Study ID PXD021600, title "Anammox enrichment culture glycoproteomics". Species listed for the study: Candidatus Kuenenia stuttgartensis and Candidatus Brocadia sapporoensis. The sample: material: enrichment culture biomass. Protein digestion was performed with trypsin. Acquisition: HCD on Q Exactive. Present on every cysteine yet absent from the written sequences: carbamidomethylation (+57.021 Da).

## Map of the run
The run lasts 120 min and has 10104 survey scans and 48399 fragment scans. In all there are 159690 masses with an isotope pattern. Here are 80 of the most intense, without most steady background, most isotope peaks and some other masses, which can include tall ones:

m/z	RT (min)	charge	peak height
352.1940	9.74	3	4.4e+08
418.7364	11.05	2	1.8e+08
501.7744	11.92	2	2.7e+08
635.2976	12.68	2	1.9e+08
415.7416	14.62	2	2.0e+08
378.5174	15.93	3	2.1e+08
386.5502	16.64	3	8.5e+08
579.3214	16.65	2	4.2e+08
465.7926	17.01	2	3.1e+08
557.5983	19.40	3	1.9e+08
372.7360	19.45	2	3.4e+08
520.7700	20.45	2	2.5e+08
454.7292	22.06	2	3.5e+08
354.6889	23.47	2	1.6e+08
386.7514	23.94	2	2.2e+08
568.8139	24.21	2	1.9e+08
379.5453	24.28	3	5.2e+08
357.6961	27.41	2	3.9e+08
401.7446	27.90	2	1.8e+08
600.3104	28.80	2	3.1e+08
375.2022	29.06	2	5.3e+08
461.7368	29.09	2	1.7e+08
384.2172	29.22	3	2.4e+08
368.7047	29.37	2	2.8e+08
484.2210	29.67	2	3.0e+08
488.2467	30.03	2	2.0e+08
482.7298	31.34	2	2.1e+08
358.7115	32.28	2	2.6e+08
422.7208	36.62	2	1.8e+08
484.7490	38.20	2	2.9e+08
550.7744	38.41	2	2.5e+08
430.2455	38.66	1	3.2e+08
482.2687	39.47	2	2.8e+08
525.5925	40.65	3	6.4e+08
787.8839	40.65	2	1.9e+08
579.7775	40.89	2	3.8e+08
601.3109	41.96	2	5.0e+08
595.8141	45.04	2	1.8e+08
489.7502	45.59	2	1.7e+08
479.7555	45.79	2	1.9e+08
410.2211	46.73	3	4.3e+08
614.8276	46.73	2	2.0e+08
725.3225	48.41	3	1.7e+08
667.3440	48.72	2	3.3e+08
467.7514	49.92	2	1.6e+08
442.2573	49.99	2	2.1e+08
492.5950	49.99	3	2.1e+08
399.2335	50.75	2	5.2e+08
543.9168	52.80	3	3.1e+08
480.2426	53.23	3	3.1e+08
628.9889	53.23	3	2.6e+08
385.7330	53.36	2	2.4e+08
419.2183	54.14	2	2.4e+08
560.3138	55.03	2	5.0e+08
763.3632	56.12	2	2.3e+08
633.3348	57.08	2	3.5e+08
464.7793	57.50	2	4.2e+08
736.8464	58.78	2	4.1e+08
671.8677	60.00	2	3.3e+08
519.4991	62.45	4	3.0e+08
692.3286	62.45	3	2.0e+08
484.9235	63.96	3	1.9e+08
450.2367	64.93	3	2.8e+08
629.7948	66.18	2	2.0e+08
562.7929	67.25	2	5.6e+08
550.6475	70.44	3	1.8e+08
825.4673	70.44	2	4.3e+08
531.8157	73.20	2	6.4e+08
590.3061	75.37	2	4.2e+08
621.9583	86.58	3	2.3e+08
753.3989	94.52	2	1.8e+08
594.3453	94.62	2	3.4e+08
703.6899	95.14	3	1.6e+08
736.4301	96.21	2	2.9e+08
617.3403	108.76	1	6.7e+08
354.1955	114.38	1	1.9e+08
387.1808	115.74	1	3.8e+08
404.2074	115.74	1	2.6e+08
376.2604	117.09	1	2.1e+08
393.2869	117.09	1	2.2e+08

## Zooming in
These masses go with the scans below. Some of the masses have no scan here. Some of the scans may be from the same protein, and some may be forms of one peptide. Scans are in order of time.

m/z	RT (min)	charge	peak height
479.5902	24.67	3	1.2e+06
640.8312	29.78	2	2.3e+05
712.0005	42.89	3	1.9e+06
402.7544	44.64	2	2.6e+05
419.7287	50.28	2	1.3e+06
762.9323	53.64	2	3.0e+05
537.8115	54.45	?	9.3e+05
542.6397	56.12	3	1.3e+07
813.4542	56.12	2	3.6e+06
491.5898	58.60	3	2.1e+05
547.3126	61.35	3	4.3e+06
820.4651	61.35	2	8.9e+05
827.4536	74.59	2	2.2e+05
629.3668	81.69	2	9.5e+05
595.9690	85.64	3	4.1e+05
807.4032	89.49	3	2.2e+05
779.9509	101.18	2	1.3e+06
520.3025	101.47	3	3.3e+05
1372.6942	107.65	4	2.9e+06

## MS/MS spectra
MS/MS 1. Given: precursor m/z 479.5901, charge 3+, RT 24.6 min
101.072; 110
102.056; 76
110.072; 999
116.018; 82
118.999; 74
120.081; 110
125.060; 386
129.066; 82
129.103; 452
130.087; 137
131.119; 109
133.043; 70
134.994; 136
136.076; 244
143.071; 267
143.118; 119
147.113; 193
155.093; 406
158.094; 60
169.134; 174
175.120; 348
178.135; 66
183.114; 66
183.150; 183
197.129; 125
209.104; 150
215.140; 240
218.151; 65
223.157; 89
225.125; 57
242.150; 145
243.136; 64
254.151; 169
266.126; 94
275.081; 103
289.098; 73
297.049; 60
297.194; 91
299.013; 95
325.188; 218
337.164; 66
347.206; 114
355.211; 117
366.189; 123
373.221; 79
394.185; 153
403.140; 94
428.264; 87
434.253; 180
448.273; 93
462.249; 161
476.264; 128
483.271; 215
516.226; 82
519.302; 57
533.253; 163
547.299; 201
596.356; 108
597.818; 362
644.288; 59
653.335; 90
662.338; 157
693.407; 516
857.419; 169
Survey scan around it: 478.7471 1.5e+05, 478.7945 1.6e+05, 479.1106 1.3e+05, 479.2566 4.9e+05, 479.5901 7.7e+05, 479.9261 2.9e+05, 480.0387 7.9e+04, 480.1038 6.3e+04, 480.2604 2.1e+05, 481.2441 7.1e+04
Matches:
1. LQGGCQVPIGAHAK with an M+1 precursor, high
Protein: Porphobilinogen deaminase (HemC, Q1Q7D2, Kuenenia stuttgartiensis)
Identified fragments: 110.072 imm H, 693.407 y7, 129.103 y1-H2O, 597.818 y12^2+, 325.188 internal-QVP, 483.271 y5, 547.299 internal-PIGAHA, 147.113 y1, 242.150 b2, 130.087 y1-NH3, 476.264 internal-PIGAH, 355.211 y3, 347.206 y7^2+, 101.072 imm Q, 596.356 y6, 275.081 internal-GGC, 403.140 internal-QGGC, 266.126 internal-GAH, 653.335 y13-NH3^2+, 516.226 b5, 133.043 imm C(cam), 337.164 internal-GAHA, 218.151 y2, 644.288 b6, 225.125 b2-NH3

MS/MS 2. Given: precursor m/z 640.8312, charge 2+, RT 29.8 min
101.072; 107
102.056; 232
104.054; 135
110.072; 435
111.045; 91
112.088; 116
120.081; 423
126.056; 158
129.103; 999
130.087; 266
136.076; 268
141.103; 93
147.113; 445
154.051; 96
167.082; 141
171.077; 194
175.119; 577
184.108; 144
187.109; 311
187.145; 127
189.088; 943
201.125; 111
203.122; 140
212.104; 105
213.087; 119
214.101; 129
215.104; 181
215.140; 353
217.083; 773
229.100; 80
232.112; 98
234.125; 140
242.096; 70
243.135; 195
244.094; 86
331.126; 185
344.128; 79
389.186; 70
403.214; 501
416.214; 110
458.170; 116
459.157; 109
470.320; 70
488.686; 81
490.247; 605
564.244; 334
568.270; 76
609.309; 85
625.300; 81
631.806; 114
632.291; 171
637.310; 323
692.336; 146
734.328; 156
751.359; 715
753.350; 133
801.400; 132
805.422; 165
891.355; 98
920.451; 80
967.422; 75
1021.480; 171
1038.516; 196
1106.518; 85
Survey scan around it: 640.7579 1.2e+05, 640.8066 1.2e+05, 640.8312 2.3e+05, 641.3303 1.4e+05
Matches: no confident match

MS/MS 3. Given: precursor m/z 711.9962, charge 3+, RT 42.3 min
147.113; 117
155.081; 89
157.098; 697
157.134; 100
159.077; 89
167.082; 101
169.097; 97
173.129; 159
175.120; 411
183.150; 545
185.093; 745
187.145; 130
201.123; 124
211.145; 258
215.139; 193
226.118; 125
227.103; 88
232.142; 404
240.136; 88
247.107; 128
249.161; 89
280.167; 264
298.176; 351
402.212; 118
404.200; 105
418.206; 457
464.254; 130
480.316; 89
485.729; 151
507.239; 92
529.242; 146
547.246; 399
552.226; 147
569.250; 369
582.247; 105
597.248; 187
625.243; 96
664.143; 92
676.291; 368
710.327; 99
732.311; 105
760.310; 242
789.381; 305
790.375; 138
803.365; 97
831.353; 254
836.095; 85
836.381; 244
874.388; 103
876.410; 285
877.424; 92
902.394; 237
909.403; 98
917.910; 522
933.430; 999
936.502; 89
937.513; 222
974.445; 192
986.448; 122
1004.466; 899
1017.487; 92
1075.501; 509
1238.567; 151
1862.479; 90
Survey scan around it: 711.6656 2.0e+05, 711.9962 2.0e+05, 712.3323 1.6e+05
Matches: no peptide assigned

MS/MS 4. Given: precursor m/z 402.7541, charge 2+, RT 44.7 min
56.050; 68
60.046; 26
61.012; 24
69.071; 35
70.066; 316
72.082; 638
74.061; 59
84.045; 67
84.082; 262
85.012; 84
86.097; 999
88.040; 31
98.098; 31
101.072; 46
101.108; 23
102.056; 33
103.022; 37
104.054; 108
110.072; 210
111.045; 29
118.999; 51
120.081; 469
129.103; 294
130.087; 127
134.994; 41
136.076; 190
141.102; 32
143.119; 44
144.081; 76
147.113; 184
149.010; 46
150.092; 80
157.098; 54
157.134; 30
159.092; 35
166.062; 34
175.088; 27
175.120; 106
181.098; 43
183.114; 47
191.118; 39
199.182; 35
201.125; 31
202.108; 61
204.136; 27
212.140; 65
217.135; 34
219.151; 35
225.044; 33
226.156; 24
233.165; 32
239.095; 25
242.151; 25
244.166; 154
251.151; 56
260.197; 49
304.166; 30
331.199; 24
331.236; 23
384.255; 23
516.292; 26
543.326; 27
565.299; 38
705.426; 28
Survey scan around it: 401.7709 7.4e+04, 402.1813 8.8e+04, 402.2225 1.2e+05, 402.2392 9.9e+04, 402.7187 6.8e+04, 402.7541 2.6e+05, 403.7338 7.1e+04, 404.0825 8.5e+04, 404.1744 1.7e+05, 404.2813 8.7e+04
Matches:
1. VGFVAALK, moderate
Protein: Similar to glutamate-1-semialdehyde 2,1-aminomutase (hemL, Q1PVV7, Kuenenia stuttgartiensis), if the peptide is right
Identified fragments: 86.097 imm L/I, 72.082 imm V, 120.081 imm F, 129.103 a2, 84.082 imm K-NH3, 147.113 y1, 130.087 y1-NH3, 157.098 b2, 260.197 y2, 304.166 b3, 705.426 y7, 242.151 internal-VAA, 101.108 imm K, 331.236 y3

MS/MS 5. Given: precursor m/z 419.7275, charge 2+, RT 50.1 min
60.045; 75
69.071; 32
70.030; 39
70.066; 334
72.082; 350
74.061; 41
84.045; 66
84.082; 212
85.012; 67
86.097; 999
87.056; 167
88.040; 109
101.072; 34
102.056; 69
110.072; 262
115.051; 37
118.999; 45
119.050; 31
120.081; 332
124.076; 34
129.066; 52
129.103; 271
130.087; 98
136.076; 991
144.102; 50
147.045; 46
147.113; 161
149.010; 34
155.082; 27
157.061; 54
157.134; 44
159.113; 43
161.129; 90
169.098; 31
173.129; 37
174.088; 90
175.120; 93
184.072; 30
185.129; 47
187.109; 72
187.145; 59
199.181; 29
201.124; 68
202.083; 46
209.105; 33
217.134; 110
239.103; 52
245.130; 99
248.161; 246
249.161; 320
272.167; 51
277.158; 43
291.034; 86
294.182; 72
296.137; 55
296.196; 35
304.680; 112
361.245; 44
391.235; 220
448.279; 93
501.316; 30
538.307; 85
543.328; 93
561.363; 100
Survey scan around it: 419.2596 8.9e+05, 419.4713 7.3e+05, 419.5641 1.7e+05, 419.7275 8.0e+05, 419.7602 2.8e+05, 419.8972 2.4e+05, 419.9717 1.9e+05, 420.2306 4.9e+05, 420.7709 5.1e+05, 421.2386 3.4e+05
Matches:
1. NSVFPFK, high
Protein: Similar to glutamate-1-semialdehyde 2,1-aminomutase (hemL, Q1PVV7, Kuenenia stuttgartiensis)
Identified fragments: 72.082 imm V, 70.066 imm P, 120.081 imm F, 129.103 y1-H2O, 391.235 y3, 84.082 imm K-NH3, 87.056 a1, 147.113 y1, 130.087 y1-NH3, 174.088 a2, 538.307 y4, 60.045 imm S, 294.182 y2, 202.083 b2, 277.158 y2-NH3, 184.072 b2-H2O

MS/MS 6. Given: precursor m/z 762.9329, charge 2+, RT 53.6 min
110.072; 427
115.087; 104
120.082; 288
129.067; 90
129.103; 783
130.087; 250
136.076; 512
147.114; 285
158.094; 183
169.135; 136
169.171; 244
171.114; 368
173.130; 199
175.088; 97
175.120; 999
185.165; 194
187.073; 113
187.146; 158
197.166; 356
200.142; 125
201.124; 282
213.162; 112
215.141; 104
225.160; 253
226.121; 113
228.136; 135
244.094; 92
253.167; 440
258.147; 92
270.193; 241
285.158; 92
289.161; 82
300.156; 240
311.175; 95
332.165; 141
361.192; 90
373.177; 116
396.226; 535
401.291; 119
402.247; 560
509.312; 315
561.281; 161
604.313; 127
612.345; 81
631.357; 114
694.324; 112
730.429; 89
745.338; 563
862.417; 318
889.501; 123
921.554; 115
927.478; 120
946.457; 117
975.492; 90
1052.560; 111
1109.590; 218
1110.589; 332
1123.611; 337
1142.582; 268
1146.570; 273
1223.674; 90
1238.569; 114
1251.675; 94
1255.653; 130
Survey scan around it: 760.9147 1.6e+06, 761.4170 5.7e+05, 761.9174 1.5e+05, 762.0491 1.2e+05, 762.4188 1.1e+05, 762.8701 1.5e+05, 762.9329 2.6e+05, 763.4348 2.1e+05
Matches:
1. LRLPVNVESDQVR, very high
Protein: SHSP domain-containing protein (kuste3991, Q1Q419, Kuenenia stuttgartiensis)
Identified fragments: 175.120 y1, 402.247 y3, 253.167 b2-NH3, 1123.611 b10, 1142.582 y10, 270.193 b2, 158.094 y1-NH3, 1255.653 y11, 604.313 y5, 946.457 y8, 921.554 b8, 1251.675 b11, 1223.674 a11

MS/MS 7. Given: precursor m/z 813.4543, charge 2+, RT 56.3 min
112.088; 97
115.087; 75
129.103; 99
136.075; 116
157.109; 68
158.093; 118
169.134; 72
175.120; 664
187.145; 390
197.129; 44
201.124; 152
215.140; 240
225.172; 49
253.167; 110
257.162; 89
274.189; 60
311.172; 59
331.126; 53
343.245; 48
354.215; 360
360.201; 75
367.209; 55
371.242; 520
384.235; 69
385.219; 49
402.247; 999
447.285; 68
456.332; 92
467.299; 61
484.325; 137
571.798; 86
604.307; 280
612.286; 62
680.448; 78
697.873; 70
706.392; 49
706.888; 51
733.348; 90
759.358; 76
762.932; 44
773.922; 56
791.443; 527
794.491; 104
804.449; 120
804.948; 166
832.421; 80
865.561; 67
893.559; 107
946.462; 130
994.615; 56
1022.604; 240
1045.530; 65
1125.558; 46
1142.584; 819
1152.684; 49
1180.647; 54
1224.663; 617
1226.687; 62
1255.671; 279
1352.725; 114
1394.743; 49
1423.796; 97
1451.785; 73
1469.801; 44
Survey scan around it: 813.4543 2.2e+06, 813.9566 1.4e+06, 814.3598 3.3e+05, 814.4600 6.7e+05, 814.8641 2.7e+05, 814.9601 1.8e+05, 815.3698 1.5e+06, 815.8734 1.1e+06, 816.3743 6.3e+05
Compared with scan 6, the neutral mass is about 101.04 Da heavier. The peaks in common include that scan's y1, y3, y5, y8, y10 and y11. Moved by the same mass: that scan's b2 to 371.242 (b3 here), b8 to 1022.604 (b9 here), b10 to 1224.663 (b11 here), b11 to 1352.725 (b12 here).
Matches:
1. TLRLPVNVESDQVR, very high
Protein: SHSP domain-containing protein (kuste3991, Q1Q419, Kuenenia stuttgartiensis)
Identified fragments: 402.247 y3, 1142.584 y10, 175.120 y1, 1224.663 b11, 371.242 b3, 187.145 a2, 354.215 b3-NH3, 604.307 y5, 1255.671 y11, 215.140 b2, 1022.604 b9, 804.948 p-NH3^2+, 484.325 b4, 946.462 y8, 804.449 p-H2O^2+, 158.093 y1-NH3, 1352.725 b12, 893.559 b8, 794.491 b7, 112.088 imm R-NH3, 1423.796 a13, 456.332 a4, 733.348 y6, 257.162 y2-NH3, 571.798 y10^2+, 832.421 y7, 680.448 b6, 1451.785 b13, 697.873 y12-NH3^2+, 384.235 y3-H2O, 447.285 b8^2+, 157.109 y1-H2O, 865.561 a8, 1045.530 y9, 467.299 b4-NH3, 274.189 y2, 311.172 internal-PVN, 331.126 internal-SDQ, 706.888 y12^2+ M+1, 1394.743 y12-NH3, 706.392 y12^2+, 385.219 y3-NH3, 343.245 a3, 1125.558 y10-NH3, 197.129 b2-H2O, 762.932 y13^2+

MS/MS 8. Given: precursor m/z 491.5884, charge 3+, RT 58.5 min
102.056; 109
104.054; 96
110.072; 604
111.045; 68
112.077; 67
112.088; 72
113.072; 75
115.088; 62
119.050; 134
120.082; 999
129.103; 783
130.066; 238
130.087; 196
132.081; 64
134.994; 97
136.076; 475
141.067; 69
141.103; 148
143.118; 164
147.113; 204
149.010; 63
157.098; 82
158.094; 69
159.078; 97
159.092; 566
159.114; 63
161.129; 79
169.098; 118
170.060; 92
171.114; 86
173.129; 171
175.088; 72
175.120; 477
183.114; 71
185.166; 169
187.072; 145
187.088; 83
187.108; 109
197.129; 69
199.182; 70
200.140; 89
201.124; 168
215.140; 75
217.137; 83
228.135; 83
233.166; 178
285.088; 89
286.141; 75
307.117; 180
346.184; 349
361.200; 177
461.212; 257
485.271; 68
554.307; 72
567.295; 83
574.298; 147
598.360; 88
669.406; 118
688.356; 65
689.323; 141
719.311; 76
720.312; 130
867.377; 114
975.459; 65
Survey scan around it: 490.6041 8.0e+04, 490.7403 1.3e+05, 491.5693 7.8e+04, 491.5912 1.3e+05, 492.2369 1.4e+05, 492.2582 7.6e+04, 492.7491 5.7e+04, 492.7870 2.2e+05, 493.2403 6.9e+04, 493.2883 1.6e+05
Matches:
1. AKGVEIWDLDGNR, very high
Protein: Similar to glutamate-1-semialdehyde 2,1-aminomutase (hemL, Q1PVV7, Kuenenia stuttgartiensis)
Identified fragments: 159.092 imm W, 175.120 y1, 346.184 y3, 461.212 y4, 574.298 y5, 689.323 y6, 102.056 imm E, 200.140 b2, 598.360 b6, 286.141 internal-GVE, 112.088 imm R-NH3, 183.114 b2-NH3, 158.094 y1-NH3, 485.271 b5

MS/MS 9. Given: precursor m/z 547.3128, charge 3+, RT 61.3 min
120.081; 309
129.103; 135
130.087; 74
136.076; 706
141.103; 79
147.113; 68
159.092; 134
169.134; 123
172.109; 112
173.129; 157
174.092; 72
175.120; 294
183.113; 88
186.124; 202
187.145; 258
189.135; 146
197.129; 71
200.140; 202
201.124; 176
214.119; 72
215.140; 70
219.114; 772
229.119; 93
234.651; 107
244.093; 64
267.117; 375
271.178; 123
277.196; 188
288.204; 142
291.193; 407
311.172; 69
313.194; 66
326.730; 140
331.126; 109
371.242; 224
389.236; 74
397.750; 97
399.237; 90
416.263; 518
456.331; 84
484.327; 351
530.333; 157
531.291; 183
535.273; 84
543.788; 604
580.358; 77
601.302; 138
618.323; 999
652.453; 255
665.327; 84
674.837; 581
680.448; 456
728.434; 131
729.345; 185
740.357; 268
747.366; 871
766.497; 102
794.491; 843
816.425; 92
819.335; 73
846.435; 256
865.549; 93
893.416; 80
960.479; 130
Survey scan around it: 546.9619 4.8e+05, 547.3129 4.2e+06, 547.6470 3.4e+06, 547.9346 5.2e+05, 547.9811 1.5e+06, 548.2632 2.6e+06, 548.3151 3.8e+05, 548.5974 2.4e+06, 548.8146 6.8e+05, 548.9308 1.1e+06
Against scan 7, the neutral mass is about 14.02 Da heavier. Shared peaks include scan 7's b2, b3, b4, b6 and b7. Shifted by that mass: that scan's y2 to 288.204, y3 to 416.263, y5 to 618.323, y6 to 747.366, y7 to 846.435.
Matches:
1. TLRLPVNVESDQVR[+14.0157], high
Protein: SHSP domain-containing protein (kuste3991, Q1Q419, Kuenenia stuttgartiensis)
Identified fragments: 618.323 y5, 747.366 y6, 794.491 b7, 416.263 y3, 680.448 b6, 291.193 b5^2+, 484.327 b4, 187.145 a2, 846.435 y7, 652.453 a6, 371.242 b3, 186.124 b3^2+, 531.291 y4, 201.124 internal-VE-CO, 189.135 y1, 288.204 y2, 601.302 y5-NH3, 960.479 y8, 271.178 y2-NH3, 172.109 y1-NH3, 331.126 internal-SDQ, 766.497 a7, 397.750 b7^2+, 229.119 internal-VE, 399.237 y3-NH3, 456.331 a4, 389.236 b7-NH3^2+, 214.119 internal-VN, 197.129 b2-H2O, 215.140 b2, 311.172 internal-PVN, 244.093 internal-DQ

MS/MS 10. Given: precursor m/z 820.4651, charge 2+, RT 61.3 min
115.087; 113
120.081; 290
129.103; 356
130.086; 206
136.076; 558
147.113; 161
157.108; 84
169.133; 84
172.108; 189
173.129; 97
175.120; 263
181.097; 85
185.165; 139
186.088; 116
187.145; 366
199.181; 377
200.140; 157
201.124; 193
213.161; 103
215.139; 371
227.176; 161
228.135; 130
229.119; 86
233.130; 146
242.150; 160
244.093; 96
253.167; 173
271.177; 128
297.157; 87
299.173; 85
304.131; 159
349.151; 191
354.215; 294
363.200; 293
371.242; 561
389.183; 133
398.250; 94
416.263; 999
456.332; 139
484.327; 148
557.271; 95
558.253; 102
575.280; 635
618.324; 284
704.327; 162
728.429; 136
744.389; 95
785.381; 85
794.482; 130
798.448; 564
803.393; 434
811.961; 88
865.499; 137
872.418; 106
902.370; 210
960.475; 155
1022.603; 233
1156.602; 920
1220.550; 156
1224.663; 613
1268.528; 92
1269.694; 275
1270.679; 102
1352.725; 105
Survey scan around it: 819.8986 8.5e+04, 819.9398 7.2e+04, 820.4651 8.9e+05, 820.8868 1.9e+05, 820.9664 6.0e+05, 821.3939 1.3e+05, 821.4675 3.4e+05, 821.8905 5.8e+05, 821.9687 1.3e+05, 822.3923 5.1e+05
Same neutral mass as scan 9, in a different charge state and at about the same time. Shared peaks include scan 9's b2, b3, b4, y3, y5 and y8.
Matches:
1. TLRLPVNVESDQVR[+14.0157], moderate
Protein: SHSP domain-containing protein (kuste3991, Q1Q419, Kuenenia stuttgartiensis), if the peptide is right
Identified fragments: 416.263 y3, 1156.602 y10, 1224.663 b11, 371.242 b3, 215.139 b2, 187.145 a2, 354.215 b3-NH3, 618.324 y5, 1269.694 y11, 1022.603 b9, 201.124 internal-VE-CO, 172.108 y1-NH3, 200.140 internal-QV-CO, 960.475 y8, 484.327 b4, 456.332 a4, 228.135 internal-QV, 271.177 y2-NH3, 1352.725 b12, 244.093 internal-DQ, 398.250 y3-H2O, 229.119 internal-VE

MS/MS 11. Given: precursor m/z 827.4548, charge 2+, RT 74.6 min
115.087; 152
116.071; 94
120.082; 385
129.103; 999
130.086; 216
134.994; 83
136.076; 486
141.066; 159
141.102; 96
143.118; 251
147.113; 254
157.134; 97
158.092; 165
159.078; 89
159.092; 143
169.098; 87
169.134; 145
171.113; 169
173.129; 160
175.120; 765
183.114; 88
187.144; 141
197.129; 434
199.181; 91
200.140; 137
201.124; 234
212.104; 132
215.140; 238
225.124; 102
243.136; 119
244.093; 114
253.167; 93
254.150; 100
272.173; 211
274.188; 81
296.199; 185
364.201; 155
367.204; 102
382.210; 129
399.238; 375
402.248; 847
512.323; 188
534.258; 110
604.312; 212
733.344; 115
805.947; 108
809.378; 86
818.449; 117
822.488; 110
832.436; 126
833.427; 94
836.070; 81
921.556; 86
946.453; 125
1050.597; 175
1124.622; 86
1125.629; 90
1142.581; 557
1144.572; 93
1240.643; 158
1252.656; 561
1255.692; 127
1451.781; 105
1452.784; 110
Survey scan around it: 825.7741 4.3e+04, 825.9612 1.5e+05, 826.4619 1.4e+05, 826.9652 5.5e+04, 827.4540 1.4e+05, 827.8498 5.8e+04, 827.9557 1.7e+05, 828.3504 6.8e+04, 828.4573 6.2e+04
Against scan 7, this peptide measures about 28.00 Da heavier. The peaks in common include scan 7's y1, y2, y3, y5, y6, y8 and y10. Moved by the same mass: that scan's b2 to 243.136, b3 to 399.238, b4 to 512.323, b7 to 822.488, b8 to 921.556.
Matches:
1. [+27.9949]-TLRLPVNVESDQVR, high
Protein: SHSP domain-containing protein (kuste3991, Q1Q419, Kuenenia stuttgartiensis)
Identified fragments: 402.248 y3, 175.120 y1, 1252.656 b11, 1142.581 y10, 399.238 b3, 215.140 a2, 604.312 y5, 512.323 b4, 1050.597 b9, 158.092 y1-NH3, 382.210 b3-NH3, 946.453 y8, 243.136 b2, 818.449 p-H2O^2+, 733.344 y6, 822.488 b7, 225.124 b2-H2O, 921.556 b8, 274.188 y2

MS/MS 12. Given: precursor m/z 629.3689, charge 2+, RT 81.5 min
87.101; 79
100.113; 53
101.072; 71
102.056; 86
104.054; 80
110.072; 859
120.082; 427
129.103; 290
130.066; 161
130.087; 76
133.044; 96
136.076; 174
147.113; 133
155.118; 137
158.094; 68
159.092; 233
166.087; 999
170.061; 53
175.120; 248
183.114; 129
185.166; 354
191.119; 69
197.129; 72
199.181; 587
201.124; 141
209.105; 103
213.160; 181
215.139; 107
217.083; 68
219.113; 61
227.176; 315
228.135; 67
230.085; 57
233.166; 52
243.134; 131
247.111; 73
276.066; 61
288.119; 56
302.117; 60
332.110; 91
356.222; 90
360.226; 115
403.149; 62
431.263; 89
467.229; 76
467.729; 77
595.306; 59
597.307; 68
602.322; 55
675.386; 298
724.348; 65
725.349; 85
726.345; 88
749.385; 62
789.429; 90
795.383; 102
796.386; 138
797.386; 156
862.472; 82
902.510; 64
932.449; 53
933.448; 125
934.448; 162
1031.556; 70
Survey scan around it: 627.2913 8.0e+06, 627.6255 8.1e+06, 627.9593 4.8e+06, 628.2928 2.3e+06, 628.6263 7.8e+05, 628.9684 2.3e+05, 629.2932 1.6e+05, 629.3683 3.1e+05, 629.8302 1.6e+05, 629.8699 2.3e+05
Matches:
1. LLELNPFAGGVK, very high
Protein: Similar to glutamate-1-semialdehyde 2,1-aminomutase (hemL, Q1PVV7, Kuenenia stuttgartiensis)
Identified fragments: 199.181 a2, 120.082 imm F, 227.176 b2, 675.386 y7, 129.103 y1-H2O, 147.113 y1, 360.226 y4, 789.429 y8, 356.222 b3, 431.263 y5, 102.056 imm E, 130.087 y1-NH3, 1031.556 y10, 902.510 y9

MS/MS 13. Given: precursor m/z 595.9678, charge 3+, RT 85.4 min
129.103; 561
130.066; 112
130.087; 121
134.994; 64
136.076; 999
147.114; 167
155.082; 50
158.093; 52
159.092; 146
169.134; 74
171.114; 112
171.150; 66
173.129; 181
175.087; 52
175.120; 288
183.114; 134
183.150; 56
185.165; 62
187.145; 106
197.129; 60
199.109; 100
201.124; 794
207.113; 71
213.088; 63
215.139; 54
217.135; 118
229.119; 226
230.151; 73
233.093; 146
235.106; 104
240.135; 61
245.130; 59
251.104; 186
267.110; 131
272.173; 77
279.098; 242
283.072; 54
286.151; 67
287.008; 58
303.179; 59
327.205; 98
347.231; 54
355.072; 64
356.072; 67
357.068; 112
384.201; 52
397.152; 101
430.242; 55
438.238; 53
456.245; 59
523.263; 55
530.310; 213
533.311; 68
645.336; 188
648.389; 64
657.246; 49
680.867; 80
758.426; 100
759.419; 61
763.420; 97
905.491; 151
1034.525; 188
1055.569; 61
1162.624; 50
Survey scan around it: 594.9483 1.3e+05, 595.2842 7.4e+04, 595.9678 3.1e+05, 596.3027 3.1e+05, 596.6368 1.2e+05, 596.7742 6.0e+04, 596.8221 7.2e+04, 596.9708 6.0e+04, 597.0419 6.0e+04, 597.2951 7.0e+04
Matches:
1. YDFPTKEFLDNIQR, very high
Protein: Similar to glutamate-1-semialdehyde 2,1-aminomutase (hemL, Q1PVV7, Kuenenia stuttgartiensis)
Identified fragments: 136.076 imm Y, 175.120 y1, 279.098 b2, 530.310 y4, 1034.525 y8, 645.336 y5, 251.104 a2, 905.491 y7, 758.426 y6, 327.205 internal-PTK, 680.867 y11^2+, 286.151 y2-NH3, 303.179 y2, 456.245 internal-PTKE, 158.093 y1-NH3, 1162.624 y9

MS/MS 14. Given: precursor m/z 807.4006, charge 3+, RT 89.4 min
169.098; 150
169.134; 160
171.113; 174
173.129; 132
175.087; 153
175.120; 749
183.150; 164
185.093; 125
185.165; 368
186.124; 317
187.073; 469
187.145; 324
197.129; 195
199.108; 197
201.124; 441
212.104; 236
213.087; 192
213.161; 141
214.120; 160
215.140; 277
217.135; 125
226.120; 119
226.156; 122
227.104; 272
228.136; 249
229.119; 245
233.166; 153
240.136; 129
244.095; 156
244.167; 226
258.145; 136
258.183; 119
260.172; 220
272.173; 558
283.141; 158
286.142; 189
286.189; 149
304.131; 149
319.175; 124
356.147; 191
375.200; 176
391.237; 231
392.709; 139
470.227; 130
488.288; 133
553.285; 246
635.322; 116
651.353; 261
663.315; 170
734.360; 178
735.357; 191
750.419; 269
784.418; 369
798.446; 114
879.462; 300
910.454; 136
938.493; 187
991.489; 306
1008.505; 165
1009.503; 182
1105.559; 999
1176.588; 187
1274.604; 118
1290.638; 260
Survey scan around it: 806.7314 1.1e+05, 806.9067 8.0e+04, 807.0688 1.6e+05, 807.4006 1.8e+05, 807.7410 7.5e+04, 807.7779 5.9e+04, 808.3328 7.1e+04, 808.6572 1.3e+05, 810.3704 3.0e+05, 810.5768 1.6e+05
Matches:
1. DAVNNSVNTTLNAPEEVYLAER with an M+1 precursor, high
Protein: Similar to glutamate-1-semialdehyde 2,1-aminomutase (hemL, Q1PVV7, Kuenenia stuttgartiensis)
Identified fragments: 1105.559 y9, 175.120 y1, 187.073 b2, 991.489 y8-NH3, 879.462 y7, 750.419 y6, 651.353 y5, 1290.638 y11, 553.285 y9^2+, 356.147 internal-PEE, 286.142 b3, 1176.588 y10, 1009.503 y8 M+1, 375.200 y3, 1008.505 y8, 283.141 internal-NAP, 258.145 a3, 488.288 y4

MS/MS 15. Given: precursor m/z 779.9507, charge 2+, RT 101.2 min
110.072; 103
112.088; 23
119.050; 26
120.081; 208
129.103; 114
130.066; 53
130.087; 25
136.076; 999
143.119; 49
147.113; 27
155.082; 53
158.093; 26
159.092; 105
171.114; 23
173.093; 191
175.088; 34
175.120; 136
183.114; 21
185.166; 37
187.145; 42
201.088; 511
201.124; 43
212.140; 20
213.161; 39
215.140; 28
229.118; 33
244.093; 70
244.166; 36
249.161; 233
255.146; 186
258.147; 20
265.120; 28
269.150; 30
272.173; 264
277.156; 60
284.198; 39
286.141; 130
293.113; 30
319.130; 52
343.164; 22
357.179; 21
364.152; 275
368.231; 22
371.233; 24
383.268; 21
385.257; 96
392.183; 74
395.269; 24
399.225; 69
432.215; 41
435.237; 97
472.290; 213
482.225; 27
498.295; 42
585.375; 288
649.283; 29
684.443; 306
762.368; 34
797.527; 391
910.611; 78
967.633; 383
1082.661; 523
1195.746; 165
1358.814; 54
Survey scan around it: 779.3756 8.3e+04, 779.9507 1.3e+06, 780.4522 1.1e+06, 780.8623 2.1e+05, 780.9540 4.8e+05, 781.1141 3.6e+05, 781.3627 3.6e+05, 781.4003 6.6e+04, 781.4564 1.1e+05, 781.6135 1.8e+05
Matches:
1. AEYIDGLLVISLPR, very high
Protein: SHSP domain-containing protein (kuste3991, Q1Q419, Kuenenia stuttgartiensis)
Identified fragments: 136.076 imm Y, 1082.661 y10, 201.088 b2, 797.527 y7, 967.633 y9, 684.443 y6, 585.375 y5, 364.152 b3, 272.173 y2, 249.161 internal-YI-CO, 472.290 y4, 173.093 a2, 255.146 y2-NH3, 1195.746 y11, 175.120 y1, 286.141 internal-IDG, 385.257 y3, 910.611 y8, 392.183 internal-YID, 399.225 internal-IDGL, 277.156 internal-YI, 1358.814 y12, 143.119 internal-GL-CO, 201.124 internal-IS, 284.198 internal-GLL, 213.161 internal-LV, 185.166 internal-LV-CO, 762.368 b7, 229.118 internal-ID, 293.113 internal-EY, 649.283 b6, 265.120 internal-EY-CO, 158.093 y1-NH3, 171.114 internal-GL, 112.088 imm R-NH3, 368.231 y3-NH3, 183.114 internal-IS-H2O, 383.268 internal-GLLV

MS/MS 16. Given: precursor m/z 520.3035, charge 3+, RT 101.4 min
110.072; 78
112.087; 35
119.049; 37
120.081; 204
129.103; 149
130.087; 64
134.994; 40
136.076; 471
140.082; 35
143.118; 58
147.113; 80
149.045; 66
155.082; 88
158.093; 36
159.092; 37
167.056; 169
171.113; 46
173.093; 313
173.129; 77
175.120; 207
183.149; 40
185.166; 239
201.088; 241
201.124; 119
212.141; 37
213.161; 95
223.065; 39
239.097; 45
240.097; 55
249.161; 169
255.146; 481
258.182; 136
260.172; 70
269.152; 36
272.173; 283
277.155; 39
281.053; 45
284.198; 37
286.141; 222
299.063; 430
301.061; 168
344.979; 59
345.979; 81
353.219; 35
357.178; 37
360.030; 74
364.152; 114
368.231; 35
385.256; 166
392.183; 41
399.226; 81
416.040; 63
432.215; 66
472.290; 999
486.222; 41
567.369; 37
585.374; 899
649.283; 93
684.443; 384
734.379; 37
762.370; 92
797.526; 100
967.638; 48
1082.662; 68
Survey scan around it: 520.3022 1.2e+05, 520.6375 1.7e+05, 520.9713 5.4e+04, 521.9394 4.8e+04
Same neutral mass as scan 15, at another charge and at about the same time. The peaks in common include scan 15's y2, y3, y4, y5, y6, y7, y9 and y10.
Matches:
1. AEYIDGLLVISLPR, very high
Protein: SHSP domain-containing protein (kuste3991, Q1Q419, Kuenenia stuttgartiensis)
Identified fragments: 472.290 y4, 585.374 y5, 255.146 y2-NH3, 136.076 imm Y, 684.443 y6, 173.093 a2, 272.173 y2, 201.088 b2, 185.166 internal-LV-CO, 286.141 internal-IDG, 175.120 y1, 249.161 internal-YI-CO, 385.256 y3, 201.124 internal-IS, 364.152 b3, 797.526 y7, 213.161 internal-LV, 649.283 b6, 762.370 b7, 399.226 internal-IDGL, 173.129 internal-IS-CO, 1082.662 y10, 143.118 internal-GL-CO, 967.638 y9, 171.113 internal-GL, 392.183 internal-YID, 277.155 internal-YI, 734.379 a7, 567.369 y5-H2O, 284.198 internal-GLL, 158.093 y1-NH3, 112.087 imm R-NH3, 368.231 y3-NH3

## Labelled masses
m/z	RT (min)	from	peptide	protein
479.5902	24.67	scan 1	LQGGCQVPIGAHAK with an M+1 precursor	HemC
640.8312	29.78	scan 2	unassigned	-
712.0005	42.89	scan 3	unassigned	-
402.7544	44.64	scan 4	VGFVAALK (uncertain)	hemL, if the peptide is right
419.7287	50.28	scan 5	NSVFPFK	hemL
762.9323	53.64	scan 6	LRLPVNVESDQVR	SHSP domain-containing protein (Q1Q419)
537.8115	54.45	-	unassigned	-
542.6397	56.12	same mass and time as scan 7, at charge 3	TLRLPVNVESDQVR	SHSP domain-containing protein (Q1Q419)
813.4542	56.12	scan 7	TLRLPVNVESDQVR	SHSP domain-containing protein (Q1Q419)
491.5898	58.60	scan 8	AKGVEIWDLDGNR	hemL
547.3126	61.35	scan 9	TLRLPVNVESDQVR[+14.0157]	SHSP domain-containing protein (Q1Q419)
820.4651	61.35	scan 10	TLRLPVNVESDQVR[+14.0157] (uncertain)	SHSP domain-containing protein (Q1Q419), if the peptide is right
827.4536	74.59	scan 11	[+27.9949]-TLRLPVNVESDQVR	SHSP domain-containing protein (Q1Q419)
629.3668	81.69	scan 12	LLELNPFAGGVK	hemL
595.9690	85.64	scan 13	YDFPTKEFLDNIQR	hemL
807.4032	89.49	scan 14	DAVNNSVNTTLNAPEEVYLAER with an M+1 precursor	hemL
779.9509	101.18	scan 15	AEYIDGLLVISLPR	SHSP domain-containing protein (Q1Q419)
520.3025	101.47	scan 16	AEYIDGLLVISLPR	SHSP domain-containing protein (Q1Q419)
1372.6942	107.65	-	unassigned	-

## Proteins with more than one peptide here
- Scans 5, 8, 12, 13 and 14: 5 peptides of Similar to glutamate-1-semialdehyde 2,1-aminomutase (hemL, Q1PVV7, Kuenenia stuttgartiensis). These scans cover residues 41-53, 80-113, 180-186 and 212-225 of its 435 residues. Scan 4 may belong here too.
- Scans 6, 7, 9, 11, 15 and 16: 3 peptides of SHSP domain-containing protein (kuste3991, Q1Q419, Kuenenia stuttgartiensis). These scans cover residues 101-128 of its 140 residues. Scan 10 may belong here too.